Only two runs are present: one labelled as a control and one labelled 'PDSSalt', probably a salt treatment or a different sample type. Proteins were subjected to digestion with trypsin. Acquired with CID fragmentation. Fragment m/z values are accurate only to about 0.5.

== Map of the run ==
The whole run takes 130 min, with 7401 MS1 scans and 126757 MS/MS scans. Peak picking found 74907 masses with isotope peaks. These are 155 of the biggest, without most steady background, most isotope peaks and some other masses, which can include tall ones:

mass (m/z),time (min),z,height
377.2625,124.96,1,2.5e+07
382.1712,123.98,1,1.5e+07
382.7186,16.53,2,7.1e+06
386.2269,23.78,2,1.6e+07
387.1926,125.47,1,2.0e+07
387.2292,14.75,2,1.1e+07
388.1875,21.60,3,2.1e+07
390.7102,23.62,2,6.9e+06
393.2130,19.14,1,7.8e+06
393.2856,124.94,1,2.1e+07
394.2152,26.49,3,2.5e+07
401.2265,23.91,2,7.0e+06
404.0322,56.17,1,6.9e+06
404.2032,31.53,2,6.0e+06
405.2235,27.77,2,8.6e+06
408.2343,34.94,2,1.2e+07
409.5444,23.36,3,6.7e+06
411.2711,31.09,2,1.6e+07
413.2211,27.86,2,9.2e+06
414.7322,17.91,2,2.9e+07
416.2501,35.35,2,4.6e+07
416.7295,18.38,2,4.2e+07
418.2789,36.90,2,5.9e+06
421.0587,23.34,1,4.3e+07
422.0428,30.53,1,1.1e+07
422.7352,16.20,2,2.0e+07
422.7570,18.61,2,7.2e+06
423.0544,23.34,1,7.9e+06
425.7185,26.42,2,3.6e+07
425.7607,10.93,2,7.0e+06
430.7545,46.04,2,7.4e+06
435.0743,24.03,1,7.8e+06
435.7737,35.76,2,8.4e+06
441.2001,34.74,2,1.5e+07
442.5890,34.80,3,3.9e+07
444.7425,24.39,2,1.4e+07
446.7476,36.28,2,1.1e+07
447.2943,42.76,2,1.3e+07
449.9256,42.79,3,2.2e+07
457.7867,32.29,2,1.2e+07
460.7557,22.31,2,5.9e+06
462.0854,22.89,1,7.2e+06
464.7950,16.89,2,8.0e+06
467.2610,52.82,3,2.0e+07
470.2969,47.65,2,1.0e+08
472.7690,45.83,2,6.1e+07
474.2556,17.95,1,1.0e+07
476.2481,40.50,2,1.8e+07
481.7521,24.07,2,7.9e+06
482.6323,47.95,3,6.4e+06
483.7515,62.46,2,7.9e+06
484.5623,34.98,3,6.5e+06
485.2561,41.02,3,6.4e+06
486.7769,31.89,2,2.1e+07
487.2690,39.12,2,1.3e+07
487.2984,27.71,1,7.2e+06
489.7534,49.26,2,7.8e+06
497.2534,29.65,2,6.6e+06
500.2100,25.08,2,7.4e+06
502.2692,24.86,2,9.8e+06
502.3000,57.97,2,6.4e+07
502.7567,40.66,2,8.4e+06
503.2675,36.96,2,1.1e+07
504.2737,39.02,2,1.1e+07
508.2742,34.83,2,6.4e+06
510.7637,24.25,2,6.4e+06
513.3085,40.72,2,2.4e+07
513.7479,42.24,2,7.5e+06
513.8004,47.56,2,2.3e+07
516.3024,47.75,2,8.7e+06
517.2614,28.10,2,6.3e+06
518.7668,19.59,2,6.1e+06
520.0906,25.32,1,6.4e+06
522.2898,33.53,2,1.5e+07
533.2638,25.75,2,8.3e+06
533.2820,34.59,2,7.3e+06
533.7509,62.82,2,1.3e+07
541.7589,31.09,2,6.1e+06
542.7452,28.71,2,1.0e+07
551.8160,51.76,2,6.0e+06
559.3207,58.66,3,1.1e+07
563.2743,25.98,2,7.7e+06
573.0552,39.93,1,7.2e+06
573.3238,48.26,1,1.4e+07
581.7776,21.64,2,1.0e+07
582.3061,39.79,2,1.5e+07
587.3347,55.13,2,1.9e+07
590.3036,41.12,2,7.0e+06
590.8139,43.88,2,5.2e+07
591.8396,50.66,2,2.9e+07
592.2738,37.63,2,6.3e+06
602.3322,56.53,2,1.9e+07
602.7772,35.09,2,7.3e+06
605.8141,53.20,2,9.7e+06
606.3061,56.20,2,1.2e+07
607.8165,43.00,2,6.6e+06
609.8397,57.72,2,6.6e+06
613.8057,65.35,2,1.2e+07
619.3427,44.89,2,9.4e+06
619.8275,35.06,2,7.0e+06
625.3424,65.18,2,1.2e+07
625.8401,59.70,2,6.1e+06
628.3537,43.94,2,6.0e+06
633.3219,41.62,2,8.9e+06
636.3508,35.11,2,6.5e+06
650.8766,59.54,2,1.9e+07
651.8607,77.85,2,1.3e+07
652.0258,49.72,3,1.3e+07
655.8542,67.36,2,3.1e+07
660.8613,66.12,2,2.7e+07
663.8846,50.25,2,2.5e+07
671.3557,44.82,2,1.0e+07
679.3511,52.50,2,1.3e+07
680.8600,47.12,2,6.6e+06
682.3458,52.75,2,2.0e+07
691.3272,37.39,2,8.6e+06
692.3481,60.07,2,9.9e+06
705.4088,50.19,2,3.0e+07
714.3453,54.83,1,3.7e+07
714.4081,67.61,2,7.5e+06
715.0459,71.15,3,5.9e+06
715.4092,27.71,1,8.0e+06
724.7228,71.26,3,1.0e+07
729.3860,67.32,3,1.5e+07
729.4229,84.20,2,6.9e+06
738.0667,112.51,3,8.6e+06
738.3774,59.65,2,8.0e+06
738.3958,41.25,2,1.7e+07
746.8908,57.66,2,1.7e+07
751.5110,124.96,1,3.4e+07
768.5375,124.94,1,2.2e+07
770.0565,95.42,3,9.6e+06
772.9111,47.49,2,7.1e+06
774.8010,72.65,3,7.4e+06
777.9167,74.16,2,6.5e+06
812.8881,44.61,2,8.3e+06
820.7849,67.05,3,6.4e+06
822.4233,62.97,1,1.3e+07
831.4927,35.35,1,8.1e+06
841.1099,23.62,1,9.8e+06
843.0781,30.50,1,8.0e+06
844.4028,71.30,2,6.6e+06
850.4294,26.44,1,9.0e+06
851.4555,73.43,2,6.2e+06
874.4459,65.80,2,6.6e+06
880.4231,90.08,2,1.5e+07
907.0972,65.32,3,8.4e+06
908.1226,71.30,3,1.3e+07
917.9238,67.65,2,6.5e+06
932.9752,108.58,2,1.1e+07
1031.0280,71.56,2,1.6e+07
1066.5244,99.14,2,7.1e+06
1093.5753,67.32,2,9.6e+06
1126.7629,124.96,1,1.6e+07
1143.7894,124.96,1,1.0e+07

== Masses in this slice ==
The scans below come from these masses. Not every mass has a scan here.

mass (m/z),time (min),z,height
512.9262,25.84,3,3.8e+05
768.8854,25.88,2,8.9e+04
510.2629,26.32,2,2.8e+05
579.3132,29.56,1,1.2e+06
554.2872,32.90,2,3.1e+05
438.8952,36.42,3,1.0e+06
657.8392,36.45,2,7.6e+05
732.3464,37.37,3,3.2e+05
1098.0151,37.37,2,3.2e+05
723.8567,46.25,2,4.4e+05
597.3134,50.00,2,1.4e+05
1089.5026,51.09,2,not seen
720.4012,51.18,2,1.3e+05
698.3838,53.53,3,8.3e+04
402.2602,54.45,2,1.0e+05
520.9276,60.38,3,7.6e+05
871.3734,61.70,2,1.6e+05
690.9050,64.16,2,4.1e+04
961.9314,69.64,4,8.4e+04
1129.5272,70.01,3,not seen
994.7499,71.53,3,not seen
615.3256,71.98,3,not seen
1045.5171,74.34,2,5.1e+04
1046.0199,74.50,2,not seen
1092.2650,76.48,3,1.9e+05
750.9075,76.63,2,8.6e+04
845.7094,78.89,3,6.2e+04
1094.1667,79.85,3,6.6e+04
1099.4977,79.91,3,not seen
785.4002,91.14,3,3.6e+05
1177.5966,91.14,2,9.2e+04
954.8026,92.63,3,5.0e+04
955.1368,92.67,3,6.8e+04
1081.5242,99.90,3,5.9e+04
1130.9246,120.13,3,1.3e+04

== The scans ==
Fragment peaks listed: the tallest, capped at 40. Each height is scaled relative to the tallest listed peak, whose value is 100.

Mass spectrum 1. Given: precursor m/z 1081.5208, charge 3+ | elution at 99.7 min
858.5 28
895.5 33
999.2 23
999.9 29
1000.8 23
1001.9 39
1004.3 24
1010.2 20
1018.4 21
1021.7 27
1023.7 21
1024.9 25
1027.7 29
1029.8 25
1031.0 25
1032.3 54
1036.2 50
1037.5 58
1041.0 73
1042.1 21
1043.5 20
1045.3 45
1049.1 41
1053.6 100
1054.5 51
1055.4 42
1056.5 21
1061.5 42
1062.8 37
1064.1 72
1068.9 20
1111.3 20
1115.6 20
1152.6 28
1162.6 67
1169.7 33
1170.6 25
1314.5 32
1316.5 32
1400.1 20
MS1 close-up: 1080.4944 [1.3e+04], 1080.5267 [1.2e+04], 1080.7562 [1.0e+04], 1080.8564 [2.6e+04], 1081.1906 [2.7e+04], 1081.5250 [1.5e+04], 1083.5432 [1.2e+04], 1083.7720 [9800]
Possible peptides: none found

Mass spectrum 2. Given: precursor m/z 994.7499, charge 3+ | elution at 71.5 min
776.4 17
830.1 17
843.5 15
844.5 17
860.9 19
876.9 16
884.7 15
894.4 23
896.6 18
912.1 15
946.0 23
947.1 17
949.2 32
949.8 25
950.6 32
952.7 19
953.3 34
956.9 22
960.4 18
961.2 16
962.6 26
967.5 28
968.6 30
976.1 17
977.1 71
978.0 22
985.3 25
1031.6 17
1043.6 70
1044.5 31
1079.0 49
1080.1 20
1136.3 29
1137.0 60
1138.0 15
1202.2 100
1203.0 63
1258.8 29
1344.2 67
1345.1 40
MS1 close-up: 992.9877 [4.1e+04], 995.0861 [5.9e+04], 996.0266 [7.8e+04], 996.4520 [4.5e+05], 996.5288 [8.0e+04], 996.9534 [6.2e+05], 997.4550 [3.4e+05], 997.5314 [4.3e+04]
Possible peptides: {"FFGNLMDAGMC[+57.0215]SVC[+57.0215]GEESFGTGSDHIR selected as M+1": 0.90}
Annotation:
776.4 17 y14++
830.1 17 n/a
843.5 15 n/a
844.5 17 n/a
860.9 19 n/a
876.9 16 n/a
884.7 15 n/a
894.4 23 n/a
896.6 18 b8 or y25+++
912.1 15 n/a
946.0 23 n/a
947.1 17 n/a
949.2 32 y17++
949.8 25 n/a
950.6 32 n/a
952.7 19 n/a
953.3 34 b17++ or b9
956.9 22 n/a
960.4 18 n/a
961.2 16 n/a
962.6 26 n/a
967.5 28 n/a
968.6 30 n/a
976.1 17 n/a
977.1 71 n/a
978.0 22 n/a
985.3 25 n/a
1031.6 17 n/a
1043.6 70 y19++
1044.5 31 n/a
1079.0 49 y20++
1080.1 20 n/a
1136.3 29 n/a
1137.0 60 n/a
1138.0 15 n/a
1202.2 100 y22++
1203.0 63 n/a
1258.8 29 y23++
1344.2 67 y25++
1345.1 40 n/a

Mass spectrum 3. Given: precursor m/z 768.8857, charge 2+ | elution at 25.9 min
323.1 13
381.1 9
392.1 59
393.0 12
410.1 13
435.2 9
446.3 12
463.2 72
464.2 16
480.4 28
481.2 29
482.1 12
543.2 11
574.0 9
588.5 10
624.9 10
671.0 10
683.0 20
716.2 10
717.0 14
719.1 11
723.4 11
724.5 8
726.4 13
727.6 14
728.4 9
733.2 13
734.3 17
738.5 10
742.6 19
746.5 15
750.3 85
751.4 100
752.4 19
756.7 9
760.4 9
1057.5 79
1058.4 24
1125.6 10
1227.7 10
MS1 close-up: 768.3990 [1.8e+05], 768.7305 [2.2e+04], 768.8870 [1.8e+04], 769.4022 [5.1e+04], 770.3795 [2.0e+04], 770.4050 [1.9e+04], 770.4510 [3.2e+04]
Possible peptides: {"TAHAVPAEDADIQAK": 0.99}
Annotation:
323.1 13 n/a
381.1 9 b4
392.1 59 n/a
393.0 12 n/a
410.1 13 n/a
435.2 9 n/a
446.3 12 n/a
463.2 72 n/a
464.2 16 n/a
480.4 28 b5
481.2 29 n/a
482.1 12 n/a
543.2 11 n/a
574.0 9 n/a
588.5 10 n/a
624.9 10 n/a
671.0 10 n/a
683.0 20 y13++
716.2 10 n/a
717.0 14 n/a
719.1 11 n/a
723.4 11 n/a
724.5 8 n/a
726.4 13 n/a
727.6 14 n/a
728.4 9 n/a
733.2 13 n/a
734.3 17 n/a
738.5 10 n/a
742.6 19 n/a
746.5 15 n/a
750.3 85 n/a
751.4 100 n/a
752.4 19 n/a
756.7 9 n/a
760.4 9 y7
1057.5 79 y10
1058.4 24 y10 M+1
1125.6 10 n/a
1227.7 10 y12

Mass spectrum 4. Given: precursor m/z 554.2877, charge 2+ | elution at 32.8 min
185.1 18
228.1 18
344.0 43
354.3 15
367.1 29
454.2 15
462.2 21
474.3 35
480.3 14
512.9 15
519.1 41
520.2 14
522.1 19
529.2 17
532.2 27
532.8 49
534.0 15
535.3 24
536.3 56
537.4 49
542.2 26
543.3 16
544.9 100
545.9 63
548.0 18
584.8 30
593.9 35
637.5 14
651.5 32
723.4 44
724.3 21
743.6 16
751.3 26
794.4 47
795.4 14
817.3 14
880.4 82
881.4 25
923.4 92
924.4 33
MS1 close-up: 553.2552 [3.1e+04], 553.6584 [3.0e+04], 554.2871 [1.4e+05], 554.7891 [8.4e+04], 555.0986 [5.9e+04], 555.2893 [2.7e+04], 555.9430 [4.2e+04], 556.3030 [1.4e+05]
Possible peptides: {"LAEANEIGYK": 0.99}
Annotation:
185.1 18 b2
228.1 18 n/a
344.0 43 n/a
354.3 15 n/a
367.1 29 y3 or b4-H2O
454.2 15 n/a
462.2 21 y4-H2O or y8++
474.3 35 n/a
480.3 14 y4
512.9 15 n/a
519.1 41 n/a
520.2 14 n/a
522.1 19 n/a
529.2 17 n/a
532.2 27 n/a
532.8 49 n/a
534.0 15 n/a
535.3 24 n/a
536.3 56 n/a
537.4 49 n/a
542.2 26 n/a
543.3 16 n/a
544.9 100 p-H2O++
545.9 63 n/a
548.0 18 n/a
584.8 30 n/a
593.9 35 n/a
637.5 14 n/a
651.5 32 n/a
723.4 44 y6
724.3 21 n/a
743.6 16 n/a
751.3 26 n/a
794.4 47 y7
795.4 14 y7 M+1
817.3 14 n/a
880.4 82 n/a
881.4 25 n/a
923.4 92 y8
924.4 33 y8 M+1

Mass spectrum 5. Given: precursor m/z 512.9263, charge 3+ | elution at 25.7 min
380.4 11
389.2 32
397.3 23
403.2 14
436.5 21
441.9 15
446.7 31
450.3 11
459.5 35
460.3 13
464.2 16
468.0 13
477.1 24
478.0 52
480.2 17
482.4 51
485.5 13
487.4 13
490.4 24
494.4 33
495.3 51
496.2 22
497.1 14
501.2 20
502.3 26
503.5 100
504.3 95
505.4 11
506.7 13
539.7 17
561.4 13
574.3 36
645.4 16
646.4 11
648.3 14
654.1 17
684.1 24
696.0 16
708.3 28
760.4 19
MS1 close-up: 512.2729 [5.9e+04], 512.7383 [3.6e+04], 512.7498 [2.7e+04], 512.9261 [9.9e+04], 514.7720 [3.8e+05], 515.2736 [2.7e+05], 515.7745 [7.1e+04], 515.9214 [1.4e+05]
Possible peptides: {"TAHAVPAEDADIQAK": 0.99}
Annotation:
380.4 11 n/a
389.2 32 b8++
397.3 23 n/a
403.2 14 n/a
436.5 21 n/a
441.9 15 n/a
446.7 31 b9++
450.3 11 n/a
459.5 35 n/a
460.3 13 n/a
464.2 16 n/a
468.0 13 n/a
477.1 24 n/a
478.0 52 n/a
480.2 17 b5
482.4 51 b10++
485.5 13 n/a
487.4 13 n/a
490.4 24 n/a
494.4 33 n/a
495.3 51 n/a
496.2 22 n/a
497.1 14 n/a
501.2 20 n/a
502.3 26 n/a
503.5 100 n/a
504.3 95 n/a
505.4 11 n/a
506.7 13 n/a
539.7 17 b11++
561.4 13 n/a
574.3 36 y5
645.4 16 y6
646.4 11 n/a
648.3 14 b7
654.1 17 n/a
684.1 24 n/a
696.0 16 b14++
708.3 28 n/a
760.4 19 y7

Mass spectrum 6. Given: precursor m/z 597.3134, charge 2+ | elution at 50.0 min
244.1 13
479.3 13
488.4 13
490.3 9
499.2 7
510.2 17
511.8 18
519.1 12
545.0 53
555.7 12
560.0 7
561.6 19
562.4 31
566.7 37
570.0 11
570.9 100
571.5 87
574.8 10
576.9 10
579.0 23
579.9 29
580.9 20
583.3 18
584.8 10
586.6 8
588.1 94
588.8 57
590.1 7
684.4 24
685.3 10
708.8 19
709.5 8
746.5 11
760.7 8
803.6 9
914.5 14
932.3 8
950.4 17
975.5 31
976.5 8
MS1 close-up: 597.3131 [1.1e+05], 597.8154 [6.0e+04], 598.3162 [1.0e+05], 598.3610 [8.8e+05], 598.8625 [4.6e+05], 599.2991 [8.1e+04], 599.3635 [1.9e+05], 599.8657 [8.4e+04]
Possible peptides: {"FASGFTPLEPK": 0.99}
Annotation:
244.1 13 y2
479.3 13 y9-H2O++
488.4 13 y9++
490.3 9 n/a
499.2 7 n/a
510.2 17 b5
511.8 18 n/a
519.1 12 n/a
545.0 53 n/a
555.7 12 n/a
560.0 7 n/a
561.6 19 n/a
562.4 31 n/a
566.7 37 n/a
570.0 11 n/a
570.9 100 n/a
571.5 87 n/a
574.8 10 n/a
576.9 10 n/a
579.0 23 n/a
579.9 29 n/a
580.9 20 n/a
583.3 18 y5
584.8 10 n/a
586.6 8 n/a
588.1 94 p-H2O++
588.8 57 n/a
590.1 7 n/a
684.4 24 y6
685.3 10 y6 M+1
708.8 19 n/a
709.5 8 n/a
746.5 11 n/a
760.7 8 n/a
803.6 9 n/a
914.5 14 n/a
932.3 8 b9-H2O
950.4 17 b9
975.5 31 y9
976.5 8 y9 M+1

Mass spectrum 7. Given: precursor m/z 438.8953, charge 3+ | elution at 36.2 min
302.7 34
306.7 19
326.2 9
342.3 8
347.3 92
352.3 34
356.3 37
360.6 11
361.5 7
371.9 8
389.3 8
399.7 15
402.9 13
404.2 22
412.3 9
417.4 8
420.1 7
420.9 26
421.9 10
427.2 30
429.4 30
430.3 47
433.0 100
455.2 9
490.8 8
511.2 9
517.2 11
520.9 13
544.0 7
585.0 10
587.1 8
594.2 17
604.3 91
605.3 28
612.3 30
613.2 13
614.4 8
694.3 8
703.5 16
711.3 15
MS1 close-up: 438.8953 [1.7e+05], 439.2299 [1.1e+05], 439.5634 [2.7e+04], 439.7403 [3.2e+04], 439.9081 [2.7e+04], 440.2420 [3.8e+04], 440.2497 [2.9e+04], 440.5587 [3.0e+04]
Possible peptides: {"HIEMTVSELQK": 0.99}
Annotation:
302.7 34 y5++
306.7 19 b5++
326.2 9 n/a
342.3 8 n/a
347.3 92 b6-H2O++
352.3 34 y6++
356.3 37 b6++
360.6 11 n/a
361.5 7 n/a
371.9 8 n/a
389.3 8 n/a
399.7 15 b7++
402.9 13 y7++
404.2 22 n/a
412.3 9 n/a
417.4 8 n/a
420.1 7 n/a
420.9 26 n/a
421.9 10 n/a
427.2 30 n/a
429.4 30 n/a
430.3 47 n/a
433.0 100 p-H2O+++
455.2 9 b8-H2O++
490.8 8 n/a
511.2 9 b4
517.2 11 y4
520.9 13 b9++
544.0 7 n/a
585.0 10 b10++
587.1 8 n/a
594.2 17 n/a
604.3 91 y5
605.3 28 y5 M+1
612.3 30 b5
613.2 13 b5 M+1
614.4 8 n/a
694.3 8 n/a
703.5 16 y6
711.3 15 b6

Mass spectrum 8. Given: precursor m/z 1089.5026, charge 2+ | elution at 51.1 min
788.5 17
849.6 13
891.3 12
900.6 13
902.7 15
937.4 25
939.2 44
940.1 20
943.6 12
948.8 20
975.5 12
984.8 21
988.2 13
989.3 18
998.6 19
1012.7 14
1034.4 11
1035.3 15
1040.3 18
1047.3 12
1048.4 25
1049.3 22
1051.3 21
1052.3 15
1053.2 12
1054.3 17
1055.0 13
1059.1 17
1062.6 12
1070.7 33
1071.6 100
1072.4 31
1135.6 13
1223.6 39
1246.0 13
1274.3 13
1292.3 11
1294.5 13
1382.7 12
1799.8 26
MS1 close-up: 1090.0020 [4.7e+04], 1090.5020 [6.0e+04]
Possible peptides: {"[-17.0265]-QVANATNDSAGDGTTC[+57.0215]ATVLTK": 0.90}
Annotation:
788.5 17 n/a
849.6 13 n/a
891.3 12 n/a
900.6 13 n/a
902.7 15 n/a
937.4 25 b10-H2O
939.2 44 n/a
940.1 20 n/a
943.6 12 n/a
948.8 20 n/a
975.5 12 n/a
984.8 21 n/a
988.2 13 n/a
989.3 18 n/a
998.6 19 n/a
1012.7 14 n/a
1034.4 11 y10-NH3 or y21++
1035.3 15 n/a
1040.3 18 n/a
1047.3 12 n/a
1048.4 25 n/a
1049.3 22 n/a
1051.3 21 y10
1052.3 15 y10 M+1
1053.2 12 n/a
1054.3 17 n/a
1055.0 13 n/a
1059.1 17 n/a
1062.6 12 n/a
1070.7 33 n/a
1071.6 100 n/a
1072.4 31 n/a
1135.6 13 n/a
1223.6 39 y12
1246.0 13 n/a
1274.3 13 n/a
1292.3 11 n/a
1294.5 13 y13
1382.7 12 n/a
1799.8 26 b19-H2O

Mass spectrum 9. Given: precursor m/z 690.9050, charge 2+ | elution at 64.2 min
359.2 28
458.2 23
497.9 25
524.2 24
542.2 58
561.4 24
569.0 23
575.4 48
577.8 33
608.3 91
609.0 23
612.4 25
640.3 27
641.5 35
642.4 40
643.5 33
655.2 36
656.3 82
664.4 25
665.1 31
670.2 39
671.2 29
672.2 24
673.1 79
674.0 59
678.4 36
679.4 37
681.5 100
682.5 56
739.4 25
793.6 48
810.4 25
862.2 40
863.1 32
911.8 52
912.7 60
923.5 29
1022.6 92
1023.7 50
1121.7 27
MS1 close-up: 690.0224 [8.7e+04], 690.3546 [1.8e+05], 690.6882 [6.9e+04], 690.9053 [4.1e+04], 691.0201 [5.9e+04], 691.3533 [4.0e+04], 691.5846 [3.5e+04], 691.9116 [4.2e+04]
Possible peptides: {"C[+57.0215]VVPLAVAISPVR": 0.99}
Annotation:
359.2 28 b3
458.2 23 y4
497.9 25 n/a
524.2 24 n/a
542.2 58 n/a
561.4 24 y11++
569.0 23 n/a
575.4 48 n/a
577.8 33 n/a
608.3 91 n/a
609.0 23 n/a
612.4 25 a6
640.3 27 b6
641.5 35 n/a
642.4 40 y6
643.5 33 n/a
655.2 36 n/a
656.3 82 n/a
664.4 25 n/a
665.1 31 n/a
670.2 39 n/a
671.2 29 n/a
672.2 24 n/a
673.1 79 n/a
674.0 59 n/a
678.4 36 n/a
679.4 37 n/a
681.5 100 n/a
682.5 56 n/a
739.4 25 b7
793.6 48 n/a
810.4 25 b8
862.2 40 n/a
863.1 32 n/a
911.8 52 n/a
912.7 60 n/a
923.5 29 b9
1022.6 92 y10
1023.7 50 y10 M+1
1121.7 27 y11

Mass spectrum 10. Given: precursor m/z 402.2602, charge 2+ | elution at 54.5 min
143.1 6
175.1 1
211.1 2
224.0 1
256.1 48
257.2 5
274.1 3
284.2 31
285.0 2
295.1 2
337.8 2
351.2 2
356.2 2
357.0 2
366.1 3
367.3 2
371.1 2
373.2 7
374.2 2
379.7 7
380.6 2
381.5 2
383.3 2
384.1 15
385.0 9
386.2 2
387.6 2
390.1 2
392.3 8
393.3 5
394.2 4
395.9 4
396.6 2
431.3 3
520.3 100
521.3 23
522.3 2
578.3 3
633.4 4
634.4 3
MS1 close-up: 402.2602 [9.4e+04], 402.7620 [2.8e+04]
Possible peptides: no reliable match

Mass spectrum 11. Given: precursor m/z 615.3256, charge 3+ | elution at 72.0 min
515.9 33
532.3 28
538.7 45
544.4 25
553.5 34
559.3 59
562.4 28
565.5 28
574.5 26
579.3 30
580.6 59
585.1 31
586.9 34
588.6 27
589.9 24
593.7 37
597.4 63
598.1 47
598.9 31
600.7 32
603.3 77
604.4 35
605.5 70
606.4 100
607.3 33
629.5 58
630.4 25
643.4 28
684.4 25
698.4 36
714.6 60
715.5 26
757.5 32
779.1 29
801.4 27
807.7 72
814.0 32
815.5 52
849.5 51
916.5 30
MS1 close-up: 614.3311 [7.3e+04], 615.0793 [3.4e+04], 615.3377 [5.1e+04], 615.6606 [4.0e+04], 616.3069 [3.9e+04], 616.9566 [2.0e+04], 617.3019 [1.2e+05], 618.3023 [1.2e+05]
Possible peptides: {"TLAETNANLDEIVELAK": 0.90}
Annotation:
515.9 33 n/a
532.3 28 n/a
538.7 45 n/a
544.4 25 n/a
553.5 34 n/a
559.3 59 y5
562.4 28 n/a
565.5 28 n/a
574.5 26 n/a
579.3 30 n/a
580.6 59 n/a
585.1 31 n/a
586.9 34 b11++
588.6 27 n/a
589.9 24 n/a
593.7 37 n/a
597.4 63 n/a
598.1 47 n/a
598.9 31 n/a
600.7 32 n/a
603.3 77 n/a
604.4 35 n/a
605.5 70 n/a
606.4 100 n/a
607.3 33 n/a
629.5 58 n/a
630.4 25 n/a
643.4 28 b12++
684.4 25 n/a
698.4 36 n/a
714.6 60 n/a
715.5 26 n/a
757.5 32 b14++
779.1 29 n/a
801.4 27 y7
807.7 72 n/a
814.0 32 b15++
815.5 52 y15++ or b8
849.5 51 b16++
916.5 30 y8

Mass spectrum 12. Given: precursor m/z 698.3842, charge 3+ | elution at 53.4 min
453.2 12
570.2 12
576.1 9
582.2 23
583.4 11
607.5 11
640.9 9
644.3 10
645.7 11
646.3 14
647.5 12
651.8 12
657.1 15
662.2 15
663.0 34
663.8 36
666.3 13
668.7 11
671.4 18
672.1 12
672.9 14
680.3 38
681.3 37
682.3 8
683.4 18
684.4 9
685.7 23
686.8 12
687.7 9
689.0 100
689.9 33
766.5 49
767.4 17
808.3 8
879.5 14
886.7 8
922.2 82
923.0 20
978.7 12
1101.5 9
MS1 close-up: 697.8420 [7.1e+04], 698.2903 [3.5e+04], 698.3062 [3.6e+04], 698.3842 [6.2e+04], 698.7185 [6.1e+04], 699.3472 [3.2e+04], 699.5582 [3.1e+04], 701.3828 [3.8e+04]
Possible peptides: {"HIATGTFDEEIIPIGRPVK": 0.90}
Annotation:
453.2 12 n/a
570.2 12 n/a
576.1 9 n/a
582.2 23 n/a
583.4 11 n/a
607.5 11 n/a
640.9 9 n/a
644.3 10 n/a
645.7 11 n/a
646.3 14 n/a
647.5 12 n/a
651.8 12 n/a
657.1 15 n/a
662.2 15 n/a
663.0 34 n/a
663.8 36 n/a
666.3 13 n/a
668.7 11 n/a
671.4 18 n/a
672.1 12 n/a
672.9 14 n/a
680.3 38 n/a
681.3 37 n/a
682.3 8 n/a
683.4 18 y12++
684.4 9 n/a
685.7 23 n/a
686.8 12 n/a
687.7 9 n/a
689.0 100 n/a
689.9 33 n/a
766.5 49 y7
767.4 17 y7 M+1
808.3 8 n/a
879.5 14 y8
886.7 8 y16++
922.2 82 y17++
923.0 20 n/a
978.7 12 y18++
1101.5 9 b10

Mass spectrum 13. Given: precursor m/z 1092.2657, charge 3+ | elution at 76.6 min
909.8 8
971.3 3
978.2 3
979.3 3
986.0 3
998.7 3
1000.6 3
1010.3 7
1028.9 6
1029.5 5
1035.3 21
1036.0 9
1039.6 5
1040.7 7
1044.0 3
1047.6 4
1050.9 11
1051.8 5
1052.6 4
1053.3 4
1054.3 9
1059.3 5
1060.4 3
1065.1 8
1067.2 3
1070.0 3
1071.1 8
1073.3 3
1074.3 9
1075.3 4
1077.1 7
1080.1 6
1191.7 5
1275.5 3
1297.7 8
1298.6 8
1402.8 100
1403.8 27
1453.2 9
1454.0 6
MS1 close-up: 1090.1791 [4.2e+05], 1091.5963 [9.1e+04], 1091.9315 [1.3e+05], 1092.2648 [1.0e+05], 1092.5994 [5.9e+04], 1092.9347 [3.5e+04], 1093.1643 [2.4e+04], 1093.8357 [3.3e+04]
Possible peptides: {"LGPTTPLPDLVTIHPPKEEDELRPPALVEV selected as M+2": 0.50}
Annotation:
909.8 8 y16++
971.3 3 n/a
978.2 3 y17++
979.3 3 n/a
986.0 3 n/a
998.7 3 n/a
1000.6 3 n/a
1010.3 7 n/a
1028.9 6 n/a
1029.5 5 n/a
1035.3 21 n/a
1036.0 9 n/a
1039.6 5 n/a
1040.7 7 n/a
1044.0 3 n/a
1047.6 4 n/a
1050.9 11 n/a
1051.8 5 n/a
1052.6 4 n/a
1053.3 4 n/a
1054.3 9 y29+++
1059.3 5 n/a
1060.4 3 n/a
1065.1 8 n/a
1067.2 3 n/a
1070.0 3 n/a
1071.1 8 n/a
1073.3 3 n/a
1074.3 9 n/a
1075.3 4 n/a
1077.1 7 n/a
1080.1 6 n/a
1191.7 5 n/a
1275.5 3 n/a
1297.7 8 n/a
1298.6 8 n/a
1402.8 100 n/a
1403.8 27 n/a
1453.2 9 y26++
1454.0 6 n/a

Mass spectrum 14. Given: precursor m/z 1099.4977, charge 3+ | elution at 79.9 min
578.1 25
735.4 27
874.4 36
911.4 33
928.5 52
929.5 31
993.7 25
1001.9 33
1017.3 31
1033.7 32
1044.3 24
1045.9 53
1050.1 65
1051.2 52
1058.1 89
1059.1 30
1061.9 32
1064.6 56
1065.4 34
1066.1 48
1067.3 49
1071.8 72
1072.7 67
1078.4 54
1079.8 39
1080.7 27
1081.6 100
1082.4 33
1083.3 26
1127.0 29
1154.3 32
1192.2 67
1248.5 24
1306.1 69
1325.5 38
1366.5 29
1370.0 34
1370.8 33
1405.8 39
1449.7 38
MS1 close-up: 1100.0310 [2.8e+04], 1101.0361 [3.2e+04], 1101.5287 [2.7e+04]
Possible peptides: {"VANDSAENIMM[+15.9949]NVSDEELYNLPTAEFAHR": 0.45, "VANDSAENIM[+15.9949]MNVSDEELYNLPTAEFAHR": 0.40}
Annotation (best match):
578.1 25 n/a
735.4 27 n/a
874.4 36 n/a
911.4 33 n/a
928.5 52 y8
929.5 31 y8 M+1
993.7 25 n/a
1001.9 33 n/a
1017.3 31 n/a
1033.7 32 n/a
1044.3 24 y18-H2O++
1045.9 53 n/a
1050.1 65 n/a
1051.2 52 n/a
1058.1 89 n/a
1059.1 30 n/a
1061.9 32 n/a
1064.6 56 n/a
1065.4 34 n/a
1066.1 48 n/a
1067.3 49 n/a
1071.8 72 b19++
1072.7 67 n/a
1078.4 54 n/a
1079.8 39 n/a
1080.7 27 n/a
1081.6 100 n/a
1082.4 33 n/a
1083.3 26 n/a
1127.0 29 y19++
1154.3 32 n/a
1192.2 67 y20++
1248.5 24 y21++
1306.1 69 n/a
1325.5 38 n/a
1366.5 29 n/a
1370.0 34 y23++
1370.8 33 n/a
1405.8 39 y24++ or b13
1449.7 38 n/a

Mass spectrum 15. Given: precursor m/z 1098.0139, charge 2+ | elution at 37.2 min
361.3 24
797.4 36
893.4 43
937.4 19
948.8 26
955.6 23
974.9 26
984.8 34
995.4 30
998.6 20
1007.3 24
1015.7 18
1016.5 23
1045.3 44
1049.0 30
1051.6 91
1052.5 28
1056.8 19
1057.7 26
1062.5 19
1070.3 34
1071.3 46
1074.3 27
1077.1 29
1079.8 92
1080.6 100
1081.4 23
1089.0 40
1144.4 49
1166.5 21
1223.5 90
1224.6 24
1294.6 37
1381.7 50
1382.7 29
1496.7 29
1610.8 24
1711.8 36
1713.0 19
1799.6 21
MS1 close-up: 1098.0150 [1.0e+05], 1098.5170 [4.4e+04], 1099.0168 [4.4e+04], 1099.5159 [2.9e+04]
Compared with scan 8, this peptide measures about 17.02 Da heavier. The peaks in common include scan 8's y10, y12 and y13.
Possible peptides: {"QVANATNDSAGDGTTC[+57.0215]ATVLTK": 0.99}
Annotation:
361.3 24 y3
797.4 36 b8-NH3
893.4 43 y8
937.4 19 n/a
948.8 26 y19++
955.6 23 n/a
974.9 26 n/a
984.8 34 y20++
995.4 30 n/a
998.6 20 n/a
1007.3 24 n/a
1015.7 18 n/a
1016.5 23 n/a
1045.3 44 n/a
1049.0 30 n/a
1051.6 91 y10
1052.5 28 y10 M+1
1056.8 19 n/a
1057.7 26 n/a
1062.5 19 n/a
1070.3 34 n/a
1071.3 46 n/a
1074.3 27 n/a
1077.1 29 n/a
1079.8 92 n/a
1080.6 100 n/a
1081.4 23 n/a
1089.0 40 p-H2O++
1144.4 49 b12
1166.5 21 y11
1223.5 90 y12
1224.6 24 y12 M+1
1294.6 37 y13
1381.7 50 y14
1382.7 29 y14 M+1
1496.7 29 y15
1610.8 24 y16
1711.8 36 y17
1713.0 19 y17 M+1
1799.6 21 n/a

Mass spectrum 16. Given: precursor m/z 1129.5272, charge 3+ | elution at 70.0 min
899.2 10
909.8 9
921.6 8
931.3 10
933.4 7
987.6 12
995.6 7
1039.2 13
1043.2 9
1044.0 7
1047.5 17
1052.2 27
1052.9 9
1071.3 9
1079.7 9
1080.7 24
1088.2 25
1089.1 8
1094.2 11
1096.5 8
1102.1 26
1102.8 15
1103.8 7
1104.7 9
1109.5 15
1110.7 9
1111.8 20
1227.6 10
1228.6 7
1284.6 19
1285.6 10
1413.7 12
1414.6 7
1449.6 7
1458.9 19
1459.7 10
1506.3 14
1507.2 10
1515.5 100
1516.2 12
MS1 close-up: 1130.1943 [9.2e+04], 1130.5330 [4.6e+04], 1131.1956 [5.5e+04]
Possible peptides: {"ILFHDC[+57.0215]FPQGC[+57.0215]DASVLIEGPGTEQDEIPNK": 0.90}
Annotation:
899.2 10 n/a
909.8 9 n/a
921.6 8 n/a
931.3 10 b16++
933.4 7 b7
987.6 12 b17++
995.6 7 n/a
1039.2 13 n/a
1043.2 9 b18-H2O++
1044.0 7 n/a
1047.5 17 n/a
1052.2 27 b18++
1052.9 9 n/a
1071.3 9 n/a
1079.7 9 n/a
1080.7 24 b19++
1088.2 25 n/a
1089.1 8 n/a
1094.2 11 n/a
1096.5 8 n/a
1102.1 26 n/a
1102.8 15 n/a
1103.8 7 n/a
1104.7 9 n/a
1109.5 15 n/a
1110.7 9 n/a
1111.8 20 n/a
1227.6 10 y11 or y23++
1228.6 7 n/a
1284.6 19 y12
1285.6 10 y12 M+1
1413.7 12 y13
1414.6 7 y13 M+1
1449.6 7 b26-H2O++
1458.9 19 b26++
1459.7 10 n/a
1506.3 14 b27-H2O++
1507.2 10 n/a
1515.5 100 b27++
1516.2 12 n/a

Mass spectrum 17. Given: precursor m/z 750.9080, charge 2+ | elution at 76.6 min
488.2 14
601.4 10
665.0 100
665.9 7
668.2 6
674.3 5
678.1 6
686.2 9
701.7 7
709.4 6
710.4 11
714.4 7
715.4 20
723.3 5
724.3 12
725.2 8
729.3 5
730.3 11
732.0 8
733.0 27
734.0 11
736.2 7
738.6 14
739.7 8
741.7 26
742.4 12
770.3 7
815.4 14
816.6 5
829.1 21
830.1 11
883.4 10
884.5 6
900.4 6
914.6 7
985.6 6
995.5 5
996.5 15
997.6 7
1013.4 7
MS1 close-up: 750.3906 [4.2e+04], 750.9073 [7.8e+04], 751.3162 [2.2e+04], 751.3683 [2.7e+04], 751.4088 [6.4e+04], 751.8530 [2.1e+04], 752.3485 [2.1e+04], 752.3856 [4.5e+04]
Possible peptides: {"ATPDMAVTLLEIAR": 0.99}
Annotation:
488.2 14 y4
601.4 10 y5
665.0 100 y12++
665.9 7 n/a
668.2 6 b7-H2O
674.3 5 n/a
678.1 6 n/a
686.2 9 b7
701.7 7 n/a
709.4 6 n/a
710.4 11 n/a
714.4 7 y6
715.4 20 y13++
723.3 5 n/a
724.3 12 n/a
725.2 8 n/a
729.3 5 n/a
730.3 11 n/a
732.0 8 n/a
733.0 27 n/a
734.0 11 n/a
736.2 7 n/a
738.6 14 n/a
739.7 8 n/a
741.7 26 p-H2O++
742.4 12 n/a
770.3 7 b8-NH3
815.4 14 y7
816.6 5 y7 M+1
829.1 21 n/a
830.1 11 n/a
883.4 10 n/a
884.5 6 n/a
900.4 6 b9
914.6 7 y8
985.6 6 y9
995.5 5 b10-H2O
996.5 15 n/a
997.6 7 n/a
1013.4 7 b10

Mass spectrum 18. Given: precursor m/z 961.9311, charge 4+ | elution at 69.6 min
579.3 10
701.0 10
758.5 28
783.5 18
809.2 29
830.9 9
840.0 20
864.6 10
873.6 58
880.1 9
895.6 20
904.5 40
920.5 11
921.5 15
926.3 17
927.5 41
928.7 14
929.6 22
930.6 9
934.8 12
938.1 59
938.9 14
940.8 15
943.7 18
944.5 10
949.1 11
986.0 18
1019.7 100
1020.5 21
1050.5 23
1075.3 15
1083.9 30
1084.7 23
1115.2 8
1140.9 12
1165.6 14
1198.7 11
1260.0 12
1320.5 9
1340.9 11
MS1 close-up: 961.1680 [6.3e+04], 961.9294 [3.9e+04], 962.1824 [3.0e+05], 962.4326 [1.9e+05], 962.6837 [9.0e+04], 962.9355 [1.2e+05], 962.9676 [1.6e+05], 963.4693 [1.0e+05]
Possible peptides: {"DKDGEQGDDVFDEDLEYEETDNPELDVKPVYVK": 0.90}
Annotation:
579.3 10 n/a
701.0 10 y12++
758.5 28 y13++
783.5 18 b14++
809.2 29 y14++
830.9 9 n/a
840.0 20 b15++
864.6 10 n/a
873.6 58 y15++
880.1 9 n/a
895.6 20 n/a
904.5 40 b16++
920.5 11 n/a
921.5 15 n/a
926.3 17 n/a
927.5 41 n/a
928.7 14 n/a
929.6 22 n/a
930.6 9 n/a
934.8 12 n/a
938.1 59 y16++
938.9 14 n/a
940.8 15 n/a
943.7 18 n/a
944.5 10 n/a
949.1 11 n/a
986.0 18 b17++
1019.7 100 y17++
1020.5 21 n/a
1050.5 23 b18++
1075.3 15 n/a
1083.9 30 y18++
1084.7 23 n/a
1115.2 8 b19++
1140.9 12 y19++
1165.6 14 b20++
1198.7 11 n/a
1260.0 12 n/a
1320.5 9 y22++
1340.9 11 n/a

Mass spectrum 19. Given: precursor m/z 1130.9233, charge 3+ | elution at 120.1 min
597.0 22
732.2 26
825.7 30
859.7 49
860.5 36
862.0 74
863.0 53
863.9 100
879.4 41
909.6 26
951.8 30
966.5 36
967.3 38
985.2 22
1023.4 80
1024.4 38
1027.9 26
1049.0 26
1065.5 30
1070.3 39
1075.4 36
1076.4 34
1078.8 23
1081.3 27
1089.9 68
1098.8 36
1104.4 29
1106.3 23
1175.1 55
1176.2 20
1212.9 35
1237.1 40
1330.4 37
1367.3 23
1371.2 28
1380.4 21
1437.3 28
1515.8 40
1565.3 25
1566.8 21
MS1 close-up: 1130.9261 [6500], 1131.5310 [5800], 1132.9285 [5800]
Possible peptides: {"DLGIAENAVLQGWVVSTTLAGATVGSFTGGALADK selected as M+1": 0.50, "DLGIAEN[+0.9840]AVLQGWVVSTTLAGATVGSFTGGALADK": 0.05}
Annotation (best match):
597.0 22 n/a
732.2 26 y8
825.7 30 n/a
859.7 49 n/a
860.5 36 n/a
862.0 74 n/a
863.0 53 n/a
863.9 100 n/a
879.4 41 y9
909.6 26 n/a
951.8 30 n/a
966.5 36 y10
967.3 38 n/a
985.2 22 n/a
1023.4 80 y11
1024.4 38 y11 M+1
1027.9 26 n/a
1049.0 26 b21++
1065.5 30 n/a
1070.3 39 n/a
1075.4 36 n/a
1076.4 34 n/a
1078.8 23 n/a
1081.3 27 n/a
1089.9 68 n/a
1098.8 36 n/a
1104.4 29 n/a
1106.3 23 n/a
1175.1 55 b24-H2O++
1176.2 20 n/a
1212.9 35 b25++
1237.1 40 n/a
1330.4 37 n/a
1367.3 23 n/a
1371.2 28 b28-H2O++
1380.4 21 b28++
1437.3 28 b30++
1515.8 40 n/a
1565.3 25 b33++
1566.8 21 n/a

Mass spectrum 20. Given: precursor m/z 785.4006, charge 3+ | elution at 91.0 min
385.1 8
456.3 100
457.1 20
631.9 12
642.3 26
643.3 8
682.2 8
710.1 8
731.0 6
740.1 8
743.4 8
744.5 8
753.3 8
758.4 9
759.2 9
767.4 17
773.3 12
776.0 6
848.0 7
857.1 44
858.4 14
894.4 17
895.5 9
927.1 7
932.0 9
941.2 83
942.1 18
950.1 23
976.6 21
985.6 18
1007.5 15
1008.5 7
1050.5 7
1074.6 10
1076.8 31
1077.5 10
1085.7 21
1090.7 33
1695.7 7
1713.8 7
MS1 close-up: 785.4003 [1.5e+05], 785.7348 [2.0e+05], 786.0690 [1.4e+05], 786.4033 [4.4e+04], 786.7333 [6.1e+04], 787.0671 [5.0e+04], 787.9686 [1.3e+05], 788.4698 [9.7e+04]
Possible peptides: {"ALAEPVEALLDSASEDTWPAIR": 0.99}
Annotation:
385.1 8 b4
456.3 100 y4
457.1 20 y4 M+1
631.9 12 b13-H2O++
642.3 26 y5
643.3 8 y5 M+1
682.2 8 n/a
710.1 8 n/a
731.0 6 y13++
740.1 8 b15-H2O++
743.4 8 y6
744.5 8 n/a
753.3 8 a8
758.4 9 n/a
759.2 9 n/a
767.4 17 n/a
773.3 12 n/a
776.0 6 n/a
848.0 7 b17-H2O++
857.1 44 b17++
858.4 14 y7
894.4 17 b9
895.5 9 b9 M+1
927.1 7 n/a
932.0 9 n/a
941.2 83 b18-H2O++
942.1 18 n/a
950.1 23 b18++
976.6 21 y18-H2O++
985.6 18 y18++
1007.5 15 b10
1008.5 7 b10 M+1
1050.5 7 y19++
1074.6 10 y9
1076.8 31 y20-H2O++
1077.5 10 n/a
1085.7 21 y20++
1090.7 33 b21++
1695.7 7 n/a
1713.8 7 n/a

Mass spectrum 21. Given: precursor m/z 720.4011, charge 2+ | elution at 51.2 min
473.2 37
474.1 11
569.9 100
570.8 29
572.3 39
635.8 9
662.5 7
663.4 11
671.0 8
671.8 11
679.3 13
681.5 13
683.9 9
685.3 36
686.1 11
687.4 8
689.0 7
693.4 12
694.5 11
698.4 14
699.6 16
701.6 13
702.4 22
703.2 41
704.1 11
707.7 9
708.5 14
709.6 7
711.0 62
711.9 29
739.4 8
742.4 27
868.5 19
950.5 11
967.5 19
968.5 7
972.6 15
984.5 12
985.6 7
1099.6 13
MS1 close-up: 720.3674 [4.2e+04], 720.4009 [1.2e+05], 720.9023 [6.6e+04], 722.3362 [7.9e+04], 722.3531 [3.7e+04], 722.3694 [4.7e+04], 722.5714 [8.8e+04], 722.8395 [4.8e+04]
Possible peptides: {"VAGLDNQGIVGLQR": 0.99}
Annotation:
473.2 37 y4
474.1 11 y4 M+1
569.9 100 n/a
570.8 29 n/a
572.3 39 y5
635.8 9 n/a
662.5 7 n/a
663.4 11 n/a
671.0 8 y13++
671.8 11 n/a
679.3 13 n/a
681.5 13 n/a
683.9 9 n/a
685.3 36 y6
686.1 11 y6 M+1
687.4 8 n/a
689.0 7 n/a
693.4 12 n/a
694.5 11 n/a
698.4 14 b7
699.6 16 n/a
701.6 13 n/a
702.4 22 n/a
703.2 41 n/a
704.1 11 n/a
707.7 9 n/a
708.5 14 n/a
709.6 7 n/a
711.0 62 p-H2O++
711.9 29 n/a
739.4 8 n/a
742.4 27 y7
868.5 19 b9
950.5 11 b10-NH3
967.5 19 b10
968.5 7 b10 M+1
972.6 15 n/a
984.5 12 y9
985.6 7 y9 M+1
1099.6 13 y10

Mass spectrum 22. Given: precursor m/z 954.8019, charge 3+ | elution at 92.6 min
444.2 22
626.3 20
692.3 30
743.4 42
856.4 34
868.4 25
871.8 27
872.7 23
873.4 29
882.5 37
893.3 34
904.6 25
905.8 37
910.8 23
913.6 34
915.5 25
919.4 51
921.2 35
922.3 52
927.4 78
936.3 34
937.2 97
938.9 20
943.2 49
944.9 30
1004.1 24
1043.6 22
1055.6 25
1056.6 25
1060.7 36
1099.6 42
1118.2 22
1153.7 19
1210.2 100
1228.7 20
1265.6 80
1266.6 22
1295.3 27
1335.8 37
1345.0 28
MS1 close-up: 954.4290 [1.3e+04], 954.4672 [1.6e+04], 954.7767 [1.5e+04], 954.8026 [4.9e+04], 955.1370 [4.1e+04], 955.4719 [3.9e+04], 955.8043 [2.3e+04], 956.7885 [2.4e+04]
Possible peptides: {"WDHYLDLLQADYTEGDALDALGLVR": 0.99}
Annotation:
444.2 22 y4
626.3 20 n/a
692.3 30 n/a
743.4 42 y7
856.4 34 y8
868.4 25 n/a
871.8 27 n/a
872.7 23 n/a
873.4 29 b14-H2O++
882.5 37 b14++
893.3 34 n/a
904.6 25 n/a
905.8 37 n/a
910.8 23 b15++
913.6 34 n/a
915.5 25 n/a
919.4 51 n/a
921.2 35 n/a
922.3 52 n/a
927.4 78 y9
936.3 34 n/a
937.2 97 n/a
938.9 20 n/a
943.2 49 b7
944.9 30 n/a
1004.1 24 b17++
1043.6 22 n/a
1055.6 25 n/a
1056.6 25 b8
1060.7 36 b18++
1099.6 42 y11
1118.2 22 b19++
1153.7 19 b20++
1210.2 100 b21++
1228.7 20 y12
1265.6 80 n/a
1266.6 22 n/a
1295.3 27 b23++
1335.8 37 b24-H2O++
1345.0 28 b24++

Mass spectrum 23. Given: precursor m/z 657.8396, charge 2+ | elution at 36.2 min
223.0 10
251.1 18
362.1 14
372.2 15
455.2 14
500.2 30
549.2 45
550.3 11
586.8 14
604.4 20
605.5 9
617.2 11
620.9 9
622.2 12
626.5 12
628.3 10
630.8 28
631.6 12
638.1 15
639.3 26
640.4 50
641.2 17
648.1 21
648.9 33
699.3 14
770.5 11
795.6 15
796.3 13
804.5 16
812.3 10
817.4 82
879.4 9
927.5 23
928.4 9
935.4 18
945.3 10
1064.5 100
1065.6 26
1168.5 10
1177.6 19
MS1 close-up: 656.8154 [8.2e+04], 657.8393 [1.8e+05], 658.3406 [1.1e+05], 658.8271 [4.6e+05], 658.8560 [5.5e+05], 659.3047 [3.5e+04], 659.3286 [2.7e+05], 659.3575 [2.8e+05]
Possible peptides: {"HIEMTVSELQK": 0.99}
Annotation:
223.0 10 a2
251.1 18 b2
362.1 14 n/a
372.2 15 n/a
455.2 14 n/a
500.2 30 n/a
549.2 45 n/a
550.3 11 n/a
586.8 14 n/a
604.4 20 y5
605.5 9 y5 M+1
617.2 11 n/a
620.9 9 n/a
622.2 12 n/a
626.5 12 n/a
628.3 10 n/a
630.8 28 n/a
631.6 12 n/a
638.1 15 n/a
639.3 26 n/a
640.4 50 n/a
641.2 17 n/a
648.1 21 n/a
648.9 33 p-H2O++
699.3 14 n/a
770.5 11 n/a
795.6 15 n/a
796.3 13 n/a
804.5 16 y7
812.3 10 n/a
817.4 82 n/a
879.4 9 n/a
927.5 23 b8
928.4 9 b8 M+1
935.4 18 y8
945.3 10 n/a
1064.5 100 y9
1065.6 26 y9 M+1
1168.5 10 b10
1177.6 19 y10

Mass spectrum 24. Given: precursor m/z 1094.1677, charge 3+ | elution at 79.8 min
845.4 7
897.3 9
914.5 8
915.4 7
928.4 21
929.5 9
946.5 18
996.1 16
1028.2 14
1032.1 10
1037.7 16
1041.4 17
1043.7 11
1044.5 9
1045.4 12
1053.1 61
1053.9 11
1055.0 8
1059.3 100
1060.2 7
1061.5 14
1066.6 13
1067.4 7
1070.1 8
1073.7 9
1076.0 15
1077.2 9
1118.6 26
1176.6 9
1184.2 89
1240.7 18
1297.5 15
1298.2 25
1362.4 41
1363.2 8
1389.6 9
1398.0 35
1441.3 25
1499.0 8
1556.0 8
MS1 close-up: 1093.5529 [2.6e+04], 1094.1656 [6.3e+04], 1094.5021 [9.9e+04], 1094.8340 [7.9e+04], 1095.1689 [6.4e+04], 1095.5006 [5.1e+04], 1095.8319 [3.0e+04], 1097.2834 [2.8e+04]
Possible peptides: {"VANDSAENIMMNVSDEELYNLPTAEFAHR": 0.99}
Annotation:
845.4 7 y14++
897.3 9 b9-NH3
914.5 8 b9
915.4 7 n/a
928.4 21 y8
929.5 9 y8 M+1
946.5 18 y16++
996.1 16 y17++
1028.2 14 n/a
1032.1 10 n/a
1037.7 16 y27+++
1041.4 17 y9
1043.7 11 n/a
1044.5 9 n/a
1045.4 12 b10
1053.1 61 y18++
1053.9 11 n/a
1055.0 8 n/a
1059.3 100 n/a
1060.2 7 n/a
1061.5 14 y28+++
1066.6 13 n/a
1067.4 7 n/a
1070.1 8 n/a
1073.7 9 n/a
1076.0 15 n/a
1077.2 9 n/a
1118.6 26 y19++
1176.6 9 n/a
1184.2 89 y20++
1240.7 18 y21++
1297.5 15 y22++
1298.2 25 n/a
1362.4 41 y23++
1363.2 8 n/a
1389.6 9 b13
1398.0 35 y24++
1441.3 25 y25++
1499.0 8 y26++
1556.0 8 y27++

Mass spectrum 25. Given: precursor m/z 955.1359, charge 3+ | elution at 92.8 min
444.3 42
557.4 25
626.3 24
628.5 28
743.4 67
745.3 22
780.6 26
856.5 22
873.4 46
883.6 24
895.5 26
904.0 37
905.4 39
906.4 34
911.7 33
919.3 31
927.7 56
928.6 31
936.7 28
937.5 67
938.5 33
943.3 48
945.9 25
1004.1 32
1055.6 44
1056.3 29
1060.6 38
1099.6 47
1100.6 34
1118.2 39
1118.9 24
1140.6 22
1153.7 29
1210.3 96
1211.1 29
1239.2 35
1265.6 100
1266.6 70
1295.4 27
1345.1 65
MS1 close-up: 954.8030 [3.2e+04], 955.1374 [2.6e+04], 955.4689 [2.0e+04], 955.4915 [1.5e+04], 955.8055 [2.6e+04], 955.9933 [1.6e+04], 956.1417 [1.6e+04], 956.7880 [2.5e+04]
Possible peptides: {"WDHYLDLLQADYTEGDALDALGLVR selected as M+1": 0.90}
Annotation:
444.3 42 y4
557.4 25 y5
626.3 24 n/a
628.5 28 y6 or b10++
743.4 67 y7
745.3 22 n/a
780.6 26 n/a
856.5 22 y8
873.4 46 n/a
883.6 24 n/a
895.5 26 n/a
904.0 37 y17++
905.4 39 n/a
906.4 34 n/a
911.7 33 n/a
919.3 31 n/a
927.7 56 y9
928.6 31 y9 M+1
936.7 28 n/a
937.5 67 n/a
938.5 33 n/a
943.3 48 b7
945.9 25 n/a
1004.1 32 b17++
1055.6 44 n/a
1056.3 29 n/a
1060.6 38 b18++
1099.6 47 y11
1100.6 34 y11 M+1
1118.2 39 b19++
1118.9 24 n/a
1140.6 22 n/a
1153.7 29 b20++
1210.3 96 b21++
1211.1 29 n/a
1239.2 35 n/a
1265.6 100 n/a
1266.6 70 n/a
1295.4 27 b23++
1345.1 65 b24++

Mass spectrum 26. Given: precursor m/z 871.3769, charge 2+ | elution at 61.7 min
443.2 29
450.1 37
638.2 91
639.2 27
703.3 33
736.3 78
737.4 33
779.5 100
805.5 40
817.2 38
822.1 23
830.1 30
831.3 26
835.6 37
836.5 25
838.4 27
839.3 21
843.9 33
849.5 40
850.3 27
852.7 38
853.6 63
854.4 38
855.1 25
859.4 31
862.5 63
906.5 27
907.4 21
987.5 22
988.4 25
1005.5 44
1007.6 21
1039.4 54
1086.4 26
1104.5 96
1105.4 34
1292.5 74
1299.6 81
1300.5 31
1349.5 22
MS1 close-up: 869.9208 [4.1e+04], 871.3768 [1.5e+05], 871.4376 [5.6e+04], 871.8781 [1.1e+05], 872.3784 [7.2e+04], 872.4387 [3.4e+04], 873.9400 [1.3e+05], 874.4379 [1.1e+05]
Possible peptides: {"DAAGGAPYGGSSIGMGPYN": 0.90}
Annotation:
443.2 29 b6
450.1 37 y4
638.2 91 y6
639.2 27 y6 M+1
703.3 33 b8
736.3 78 n/a
737.4 33 n/a
779.5 100 n/a
805.5 40 n/a
817.2 38 n/a
822.1 23 n/a
830.1 30 n/a
831.3 26 n/a
835.6 37 n/a
836.5 25 n/a
838.4 27 y8
839.3 21 n/a
843.9 33 n/a
849.5 40 n/a
850.3 27 n/a
852.7 38 n/a
853.6 63 n/a
854.4 38 n/a
855.1 25 n/a
859.4 31 n/a
862.5 63 p-H2O++
906.5 27 n/a
907.4 21 n/a
987.5 22 n/a
988.4 25 n/a
1005.5 44 n/a
1007.6 21 n/a
1039.4 54 y11
1086.4 26 b13-H2O
1104.5 96 b13
1105.4 34 b13 M+1
1292.5 74 b15
1299.6 81 y13
1300.5 31 y13 M+1
1349.5 22 b16

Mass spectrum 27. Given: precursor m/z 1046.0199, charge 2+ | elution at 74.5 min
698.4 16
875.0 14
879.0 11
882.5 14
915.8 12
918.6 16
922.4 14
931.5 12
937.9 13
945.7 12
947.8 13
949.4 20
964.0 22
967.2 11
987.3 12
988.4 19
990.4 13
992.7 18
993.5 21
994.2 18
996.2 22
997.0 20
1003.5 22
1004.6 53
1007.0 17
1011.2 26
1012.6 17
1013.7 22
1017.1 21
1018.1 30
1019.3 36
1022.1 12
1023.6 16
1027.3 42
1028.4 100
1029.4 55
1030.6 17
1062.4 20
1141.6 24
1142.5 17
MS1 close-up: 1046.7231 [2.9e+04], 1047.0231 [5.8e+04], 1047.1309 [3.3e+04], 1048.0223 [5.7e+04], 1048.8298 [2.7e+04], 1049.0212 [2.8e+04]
Possible peptides: {"VEFDGSSGGILPGDVAAELEK selected as M+1": 0.65}
Annotation:
698.4 16 n/a
875.0 14 n/a
879.0 11 n/a
882.5 14 n/a
915.8 12 n/a
918.6 16 n/a
922.4 14 n/a
931.5 12 y9 or y19++
937.9 13 n/a
945.7 12 n/a
947.8 13 n/a
949.4 20 b10
964.0 22 n/a
967.2 11 n/a
987.3 12 n/a
988.4 19 n/a
990.4 13 n/a
992.7 18 n/a
993.5 21 n/a
994.2 18 n/a
996.2 22 y20++
997.0 20 n/a
1003.5 22 n/a
1004.6 53 n/a
1007.0 17 n/a
1011.2 26 n/a
1012.6 17 n/a
1013.7 22 n/a
1017.1 21 n/a
1018.1 30 n/a
1019.3 36 n/a
1022.1 12 n/a
1023.6 16 n/a
1027.3 42 n/a
1028.4 100 y10
1029.4 55 y10 M+1
1030.6 17 n/a
1062.4 20 b11
1141.6 24 y11
1142.5 17 y11 M+1

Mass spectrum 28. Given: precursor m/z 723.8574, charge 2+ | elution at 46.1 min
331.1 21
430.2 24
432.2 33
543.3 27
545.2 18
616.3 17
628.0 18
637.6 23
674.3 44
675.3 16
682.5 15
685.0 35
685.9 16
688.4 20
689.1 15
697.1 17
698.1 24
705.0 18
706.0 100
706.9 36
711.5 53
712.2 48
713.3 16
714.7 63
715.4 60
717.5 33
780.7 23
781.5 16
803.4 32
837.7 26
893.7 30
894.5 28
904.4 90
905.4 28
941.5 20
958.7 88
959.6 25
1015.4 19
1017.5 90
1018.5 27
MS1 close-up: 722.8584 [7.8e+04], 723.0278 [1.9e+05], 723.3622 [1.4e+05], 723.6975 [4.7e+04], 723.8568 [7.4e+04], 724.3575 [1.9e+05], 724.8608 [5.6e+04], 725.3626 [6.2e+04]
Possible peptides: {"TNDVLTEEIQER": 0.99}
Annotation:
331.1 21 b3
430.2 24 b4
432.2 33 y3
543.3 27 b5
545.2 18 y4
616.3 17 y10++ or a6
628.0 18 n/a
637.6 23 n/a
674.3 44 y5
675.3 16 y5 M+1
682.5 15 n/a
685.0 35 n/a
685.9 16 n/a
688.4 20 n/a
689.1 15 n/a
697.1 17 n/a
698.1 24 n/a
705.0 18 n/a
706.0 100 n/a
706.9 36 n/a
711.5 53 n/a
712.2 48 n/a
713.3 16 n/a
714.7 63 p-H2O++
715.4 60 n/a
717.5 33 n/a
780.7 23 n/a
781.5 16 n/a
803.4 32 y6
837.7 26 n/a
893.7 30 n/a
894.5 28 n/a
904.4 90 y7
905.4 28 y7 M+1
941.5 20 n/a
958.7 88 n/a
959.6 25 n/a
1015.4 19 b9
1017.5 90 y8
1018.5 27 y8 M+1

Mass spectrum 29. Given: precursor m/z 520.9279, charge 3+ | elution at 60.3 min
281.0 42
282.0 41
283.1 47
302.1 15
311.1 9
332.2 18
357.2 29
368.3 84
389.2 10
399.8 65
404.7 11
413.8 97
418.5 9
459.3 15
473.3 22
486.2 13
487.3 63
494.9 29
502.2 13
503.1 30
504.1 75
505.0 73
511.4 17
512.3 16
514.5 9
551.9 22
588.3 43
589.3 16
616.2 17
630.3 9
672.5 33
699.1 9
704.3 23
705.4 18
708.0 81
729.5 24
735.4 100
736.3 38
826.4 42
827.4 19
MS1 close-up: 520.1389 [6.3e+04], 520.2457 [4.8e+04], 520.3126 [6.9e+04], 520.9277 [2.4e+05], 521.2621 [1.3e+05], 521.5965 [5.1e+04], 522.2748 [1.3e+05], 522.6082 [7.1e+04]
Possible peptides: {"DEHFSPLFEQIAK": 0.99}
Annotation:
281.0 42 n/a
282.0 41 n/a
283.1 47 n/a
302.1 15 n/a
311.1 9 n/a
332.2 18 n/a
357.2 29 b6++
368.3 84 y6++
389.2 10 n/a
399.8 65 n/a
404.7 11 b7-H2O++
413.8 97 b7++
418.5 9 n/a
459.3 15 y4
473.3 22 y8++
486.2 13 n/a
487.3 63 b8++
494.9 29 n/a
502.2 13 n/a
503.1 30 n/a
504.1 75 n/a
505.0 73 n/a
511.4 17 n/a
512.3 16 n/a
514.5 9 n/a
551.9 22 b9++
588.3 43 y5
589.3 16 y5 M+1
616.2 17 b5
630.3 9 n/a
672.5 33 b11++
699.1 9 n/a
704.3 23 n/a
705.4 18 n/a
708.0 81 b12++
729.5 24 n/a
735.4 100 y6
736.3 38 y6 M+1
826.4 42 b7
827.4 19 b7 M+1

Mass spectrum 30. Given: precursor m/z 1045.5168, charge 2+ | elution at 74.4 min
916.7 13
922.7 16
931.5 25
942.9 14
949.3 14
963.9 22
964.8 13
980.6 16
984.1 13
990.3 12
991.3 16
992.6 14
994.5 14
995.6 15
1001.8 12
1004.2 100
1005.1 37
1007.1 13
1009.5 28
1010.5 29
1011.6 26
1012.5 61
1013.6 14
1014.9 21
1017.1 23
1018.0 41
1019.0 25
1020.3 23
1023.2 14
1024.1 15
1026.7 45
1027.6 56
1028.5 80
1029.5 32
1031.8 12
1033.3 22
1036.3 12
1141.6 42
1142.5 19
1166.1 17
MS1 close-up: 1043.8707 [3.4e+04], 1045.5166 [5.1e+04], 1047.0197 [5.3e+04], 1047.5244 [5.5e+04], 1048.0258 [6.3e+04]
Possible peptides: {"VEFDGSSGGILPGDVAAELEK": 0.60}
Annotation:
916.7 13 n/a
922.7 16 n/a
931.5 25 n/a
942.9 14 n/a
949.3 14 b10
963.9 22 n/a
964.8 13 n/a
980.6 16 n/a
984.1 13 n/a
990.3 12 n/a
991.3 16 n/a
992.6 14 n/a
994.5 14 n/a
995.6 15 n/a
1001.8 12 n/a
1004.2 100 n/a
1005.1 37 n/a
1007.1 13 n/a
1009.5 28 n/a
1010.5 29 n/a
1011.6 26 n/a
1012.5 61 n/a
1013.6 14 n/a
1014.9 21 n/a
1017.1 23 n/a
1018.0 41 n/a
1019.0 25 n/a
1020.3 23 n/a
1023.2 14 n/a
1024.1 15 n/a
1026.7 45 n/a
1027.6 56 n/a
1028.5 80 y10
1029.5 32 y10 M+1
1031.8 12 n/a
1033.3 22 n/a
1036.3 12 n/a
1141.6 42 y11
1142.5 19 y11 M+1
1166.1 17 n/a

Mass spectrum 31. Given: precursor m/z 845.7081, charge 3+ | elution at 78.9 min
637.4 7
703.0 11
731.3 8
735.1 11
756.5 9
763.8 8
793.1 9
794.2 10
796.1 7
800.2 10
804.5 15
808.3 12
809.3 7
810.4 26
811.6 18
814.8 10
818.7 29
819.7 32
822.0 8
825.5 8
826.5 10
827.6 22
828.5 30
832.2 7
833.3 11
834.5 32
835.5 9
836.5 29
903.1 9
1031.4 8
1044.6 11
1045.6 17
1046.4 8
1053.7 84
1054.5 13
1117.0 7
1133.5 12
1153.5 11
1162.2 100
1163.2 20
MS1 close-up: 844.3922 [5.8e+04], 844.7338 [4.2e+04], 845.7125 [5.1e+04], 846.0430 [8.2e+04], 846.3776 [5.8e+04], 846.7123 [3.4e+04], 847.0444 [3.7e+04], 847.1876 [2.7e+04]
Possible peptides: not identified

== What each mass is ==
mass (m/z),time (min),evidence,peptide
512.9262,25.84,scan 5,TAHAVPAEDADIQAK
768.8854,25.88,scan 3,TAHAVPAEDADIQAK
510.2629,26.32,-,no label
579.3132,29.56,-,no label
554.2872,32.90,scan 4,LAEANEIGYK
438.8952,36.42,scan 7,HIEMTVSELQK
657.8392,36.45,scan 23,HIEMTVSELQK
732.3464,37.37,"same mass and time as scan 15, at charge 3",QVANATNDSAGDGTTC[+57.0215]ATVLTK
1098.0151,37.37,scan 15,QVANATNDSAGDGTTC[+57.0215]ATVLTK
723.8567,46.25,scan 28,TNDVLTEEIQER
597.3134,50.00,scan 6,FASGFTPLEPK
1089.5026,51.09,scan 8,[-17.0265]-QVANATNDSAGDGTTC[+57.0215]ATVLTK
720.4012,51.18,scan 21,VAGLDNQGIVGLQR
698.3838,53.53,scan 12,HIATGTFDEEIIPIGRPVK
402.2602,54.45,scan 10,no label
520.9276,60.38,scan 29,DEHFSPLFEQIAK
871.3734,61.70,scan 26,DAAGGAPYGGSSIGMGPYN
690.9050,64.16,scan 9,C[+57.0215]VVPLAVAISPVR
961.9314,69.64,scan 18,DKDGEQGDDVFDEDLEYEETDNPELDVKPVYVK
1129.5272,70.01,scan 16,ILFHDC[+57.0215]FPQGC[+57.0215]DASVLIEGPGTEQDEIPNK
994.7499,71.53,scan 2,FFGNLMDAGMC[+57.0215]SVC[+57.0215]GEESFGTGSDHIR selected as M+1
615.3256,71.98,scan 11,TLAETNANLDEIVELAK
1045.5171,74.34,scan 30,VEFDGSSGGILPGDVAAELEK (uncertain)
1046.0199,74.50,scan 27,VEFDGSSGGILPGDVAAELEK selected as M+1 (uncertain)
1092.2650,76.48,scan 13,LGPTTPLPDLVTIHPPKEEDELRPPALVEV selected as M+2 (uncertain)
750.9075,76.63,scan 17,ATPDMAVTLLEIAR
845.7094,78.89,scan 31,no label
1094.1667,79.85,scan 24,VANDSAENIMMNVSDEELYNLPTAEFAHR
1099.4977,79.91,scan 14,VANDSAENIMM[+15.9949]NVSDEELYNLPTAEFAHR (site uncertain)
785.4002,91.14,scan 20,ALAEPVEALLDSASEDTWPAIR
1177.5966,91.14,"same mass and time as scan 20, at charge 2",ALAEPVEALLDSASEDTWPAIR
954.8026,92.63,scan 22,WDHYLDLLQADYTEGDALDALGLVR
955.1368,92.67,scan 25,WDHYLDLLQADYTEGDALDALGLVR selected as M+1
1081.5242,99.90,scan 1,no label
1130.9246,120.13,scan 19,DLGIAENAVLQGWVVSTTLAGATVGSFTGGALADK selected as M+1 (only a guess)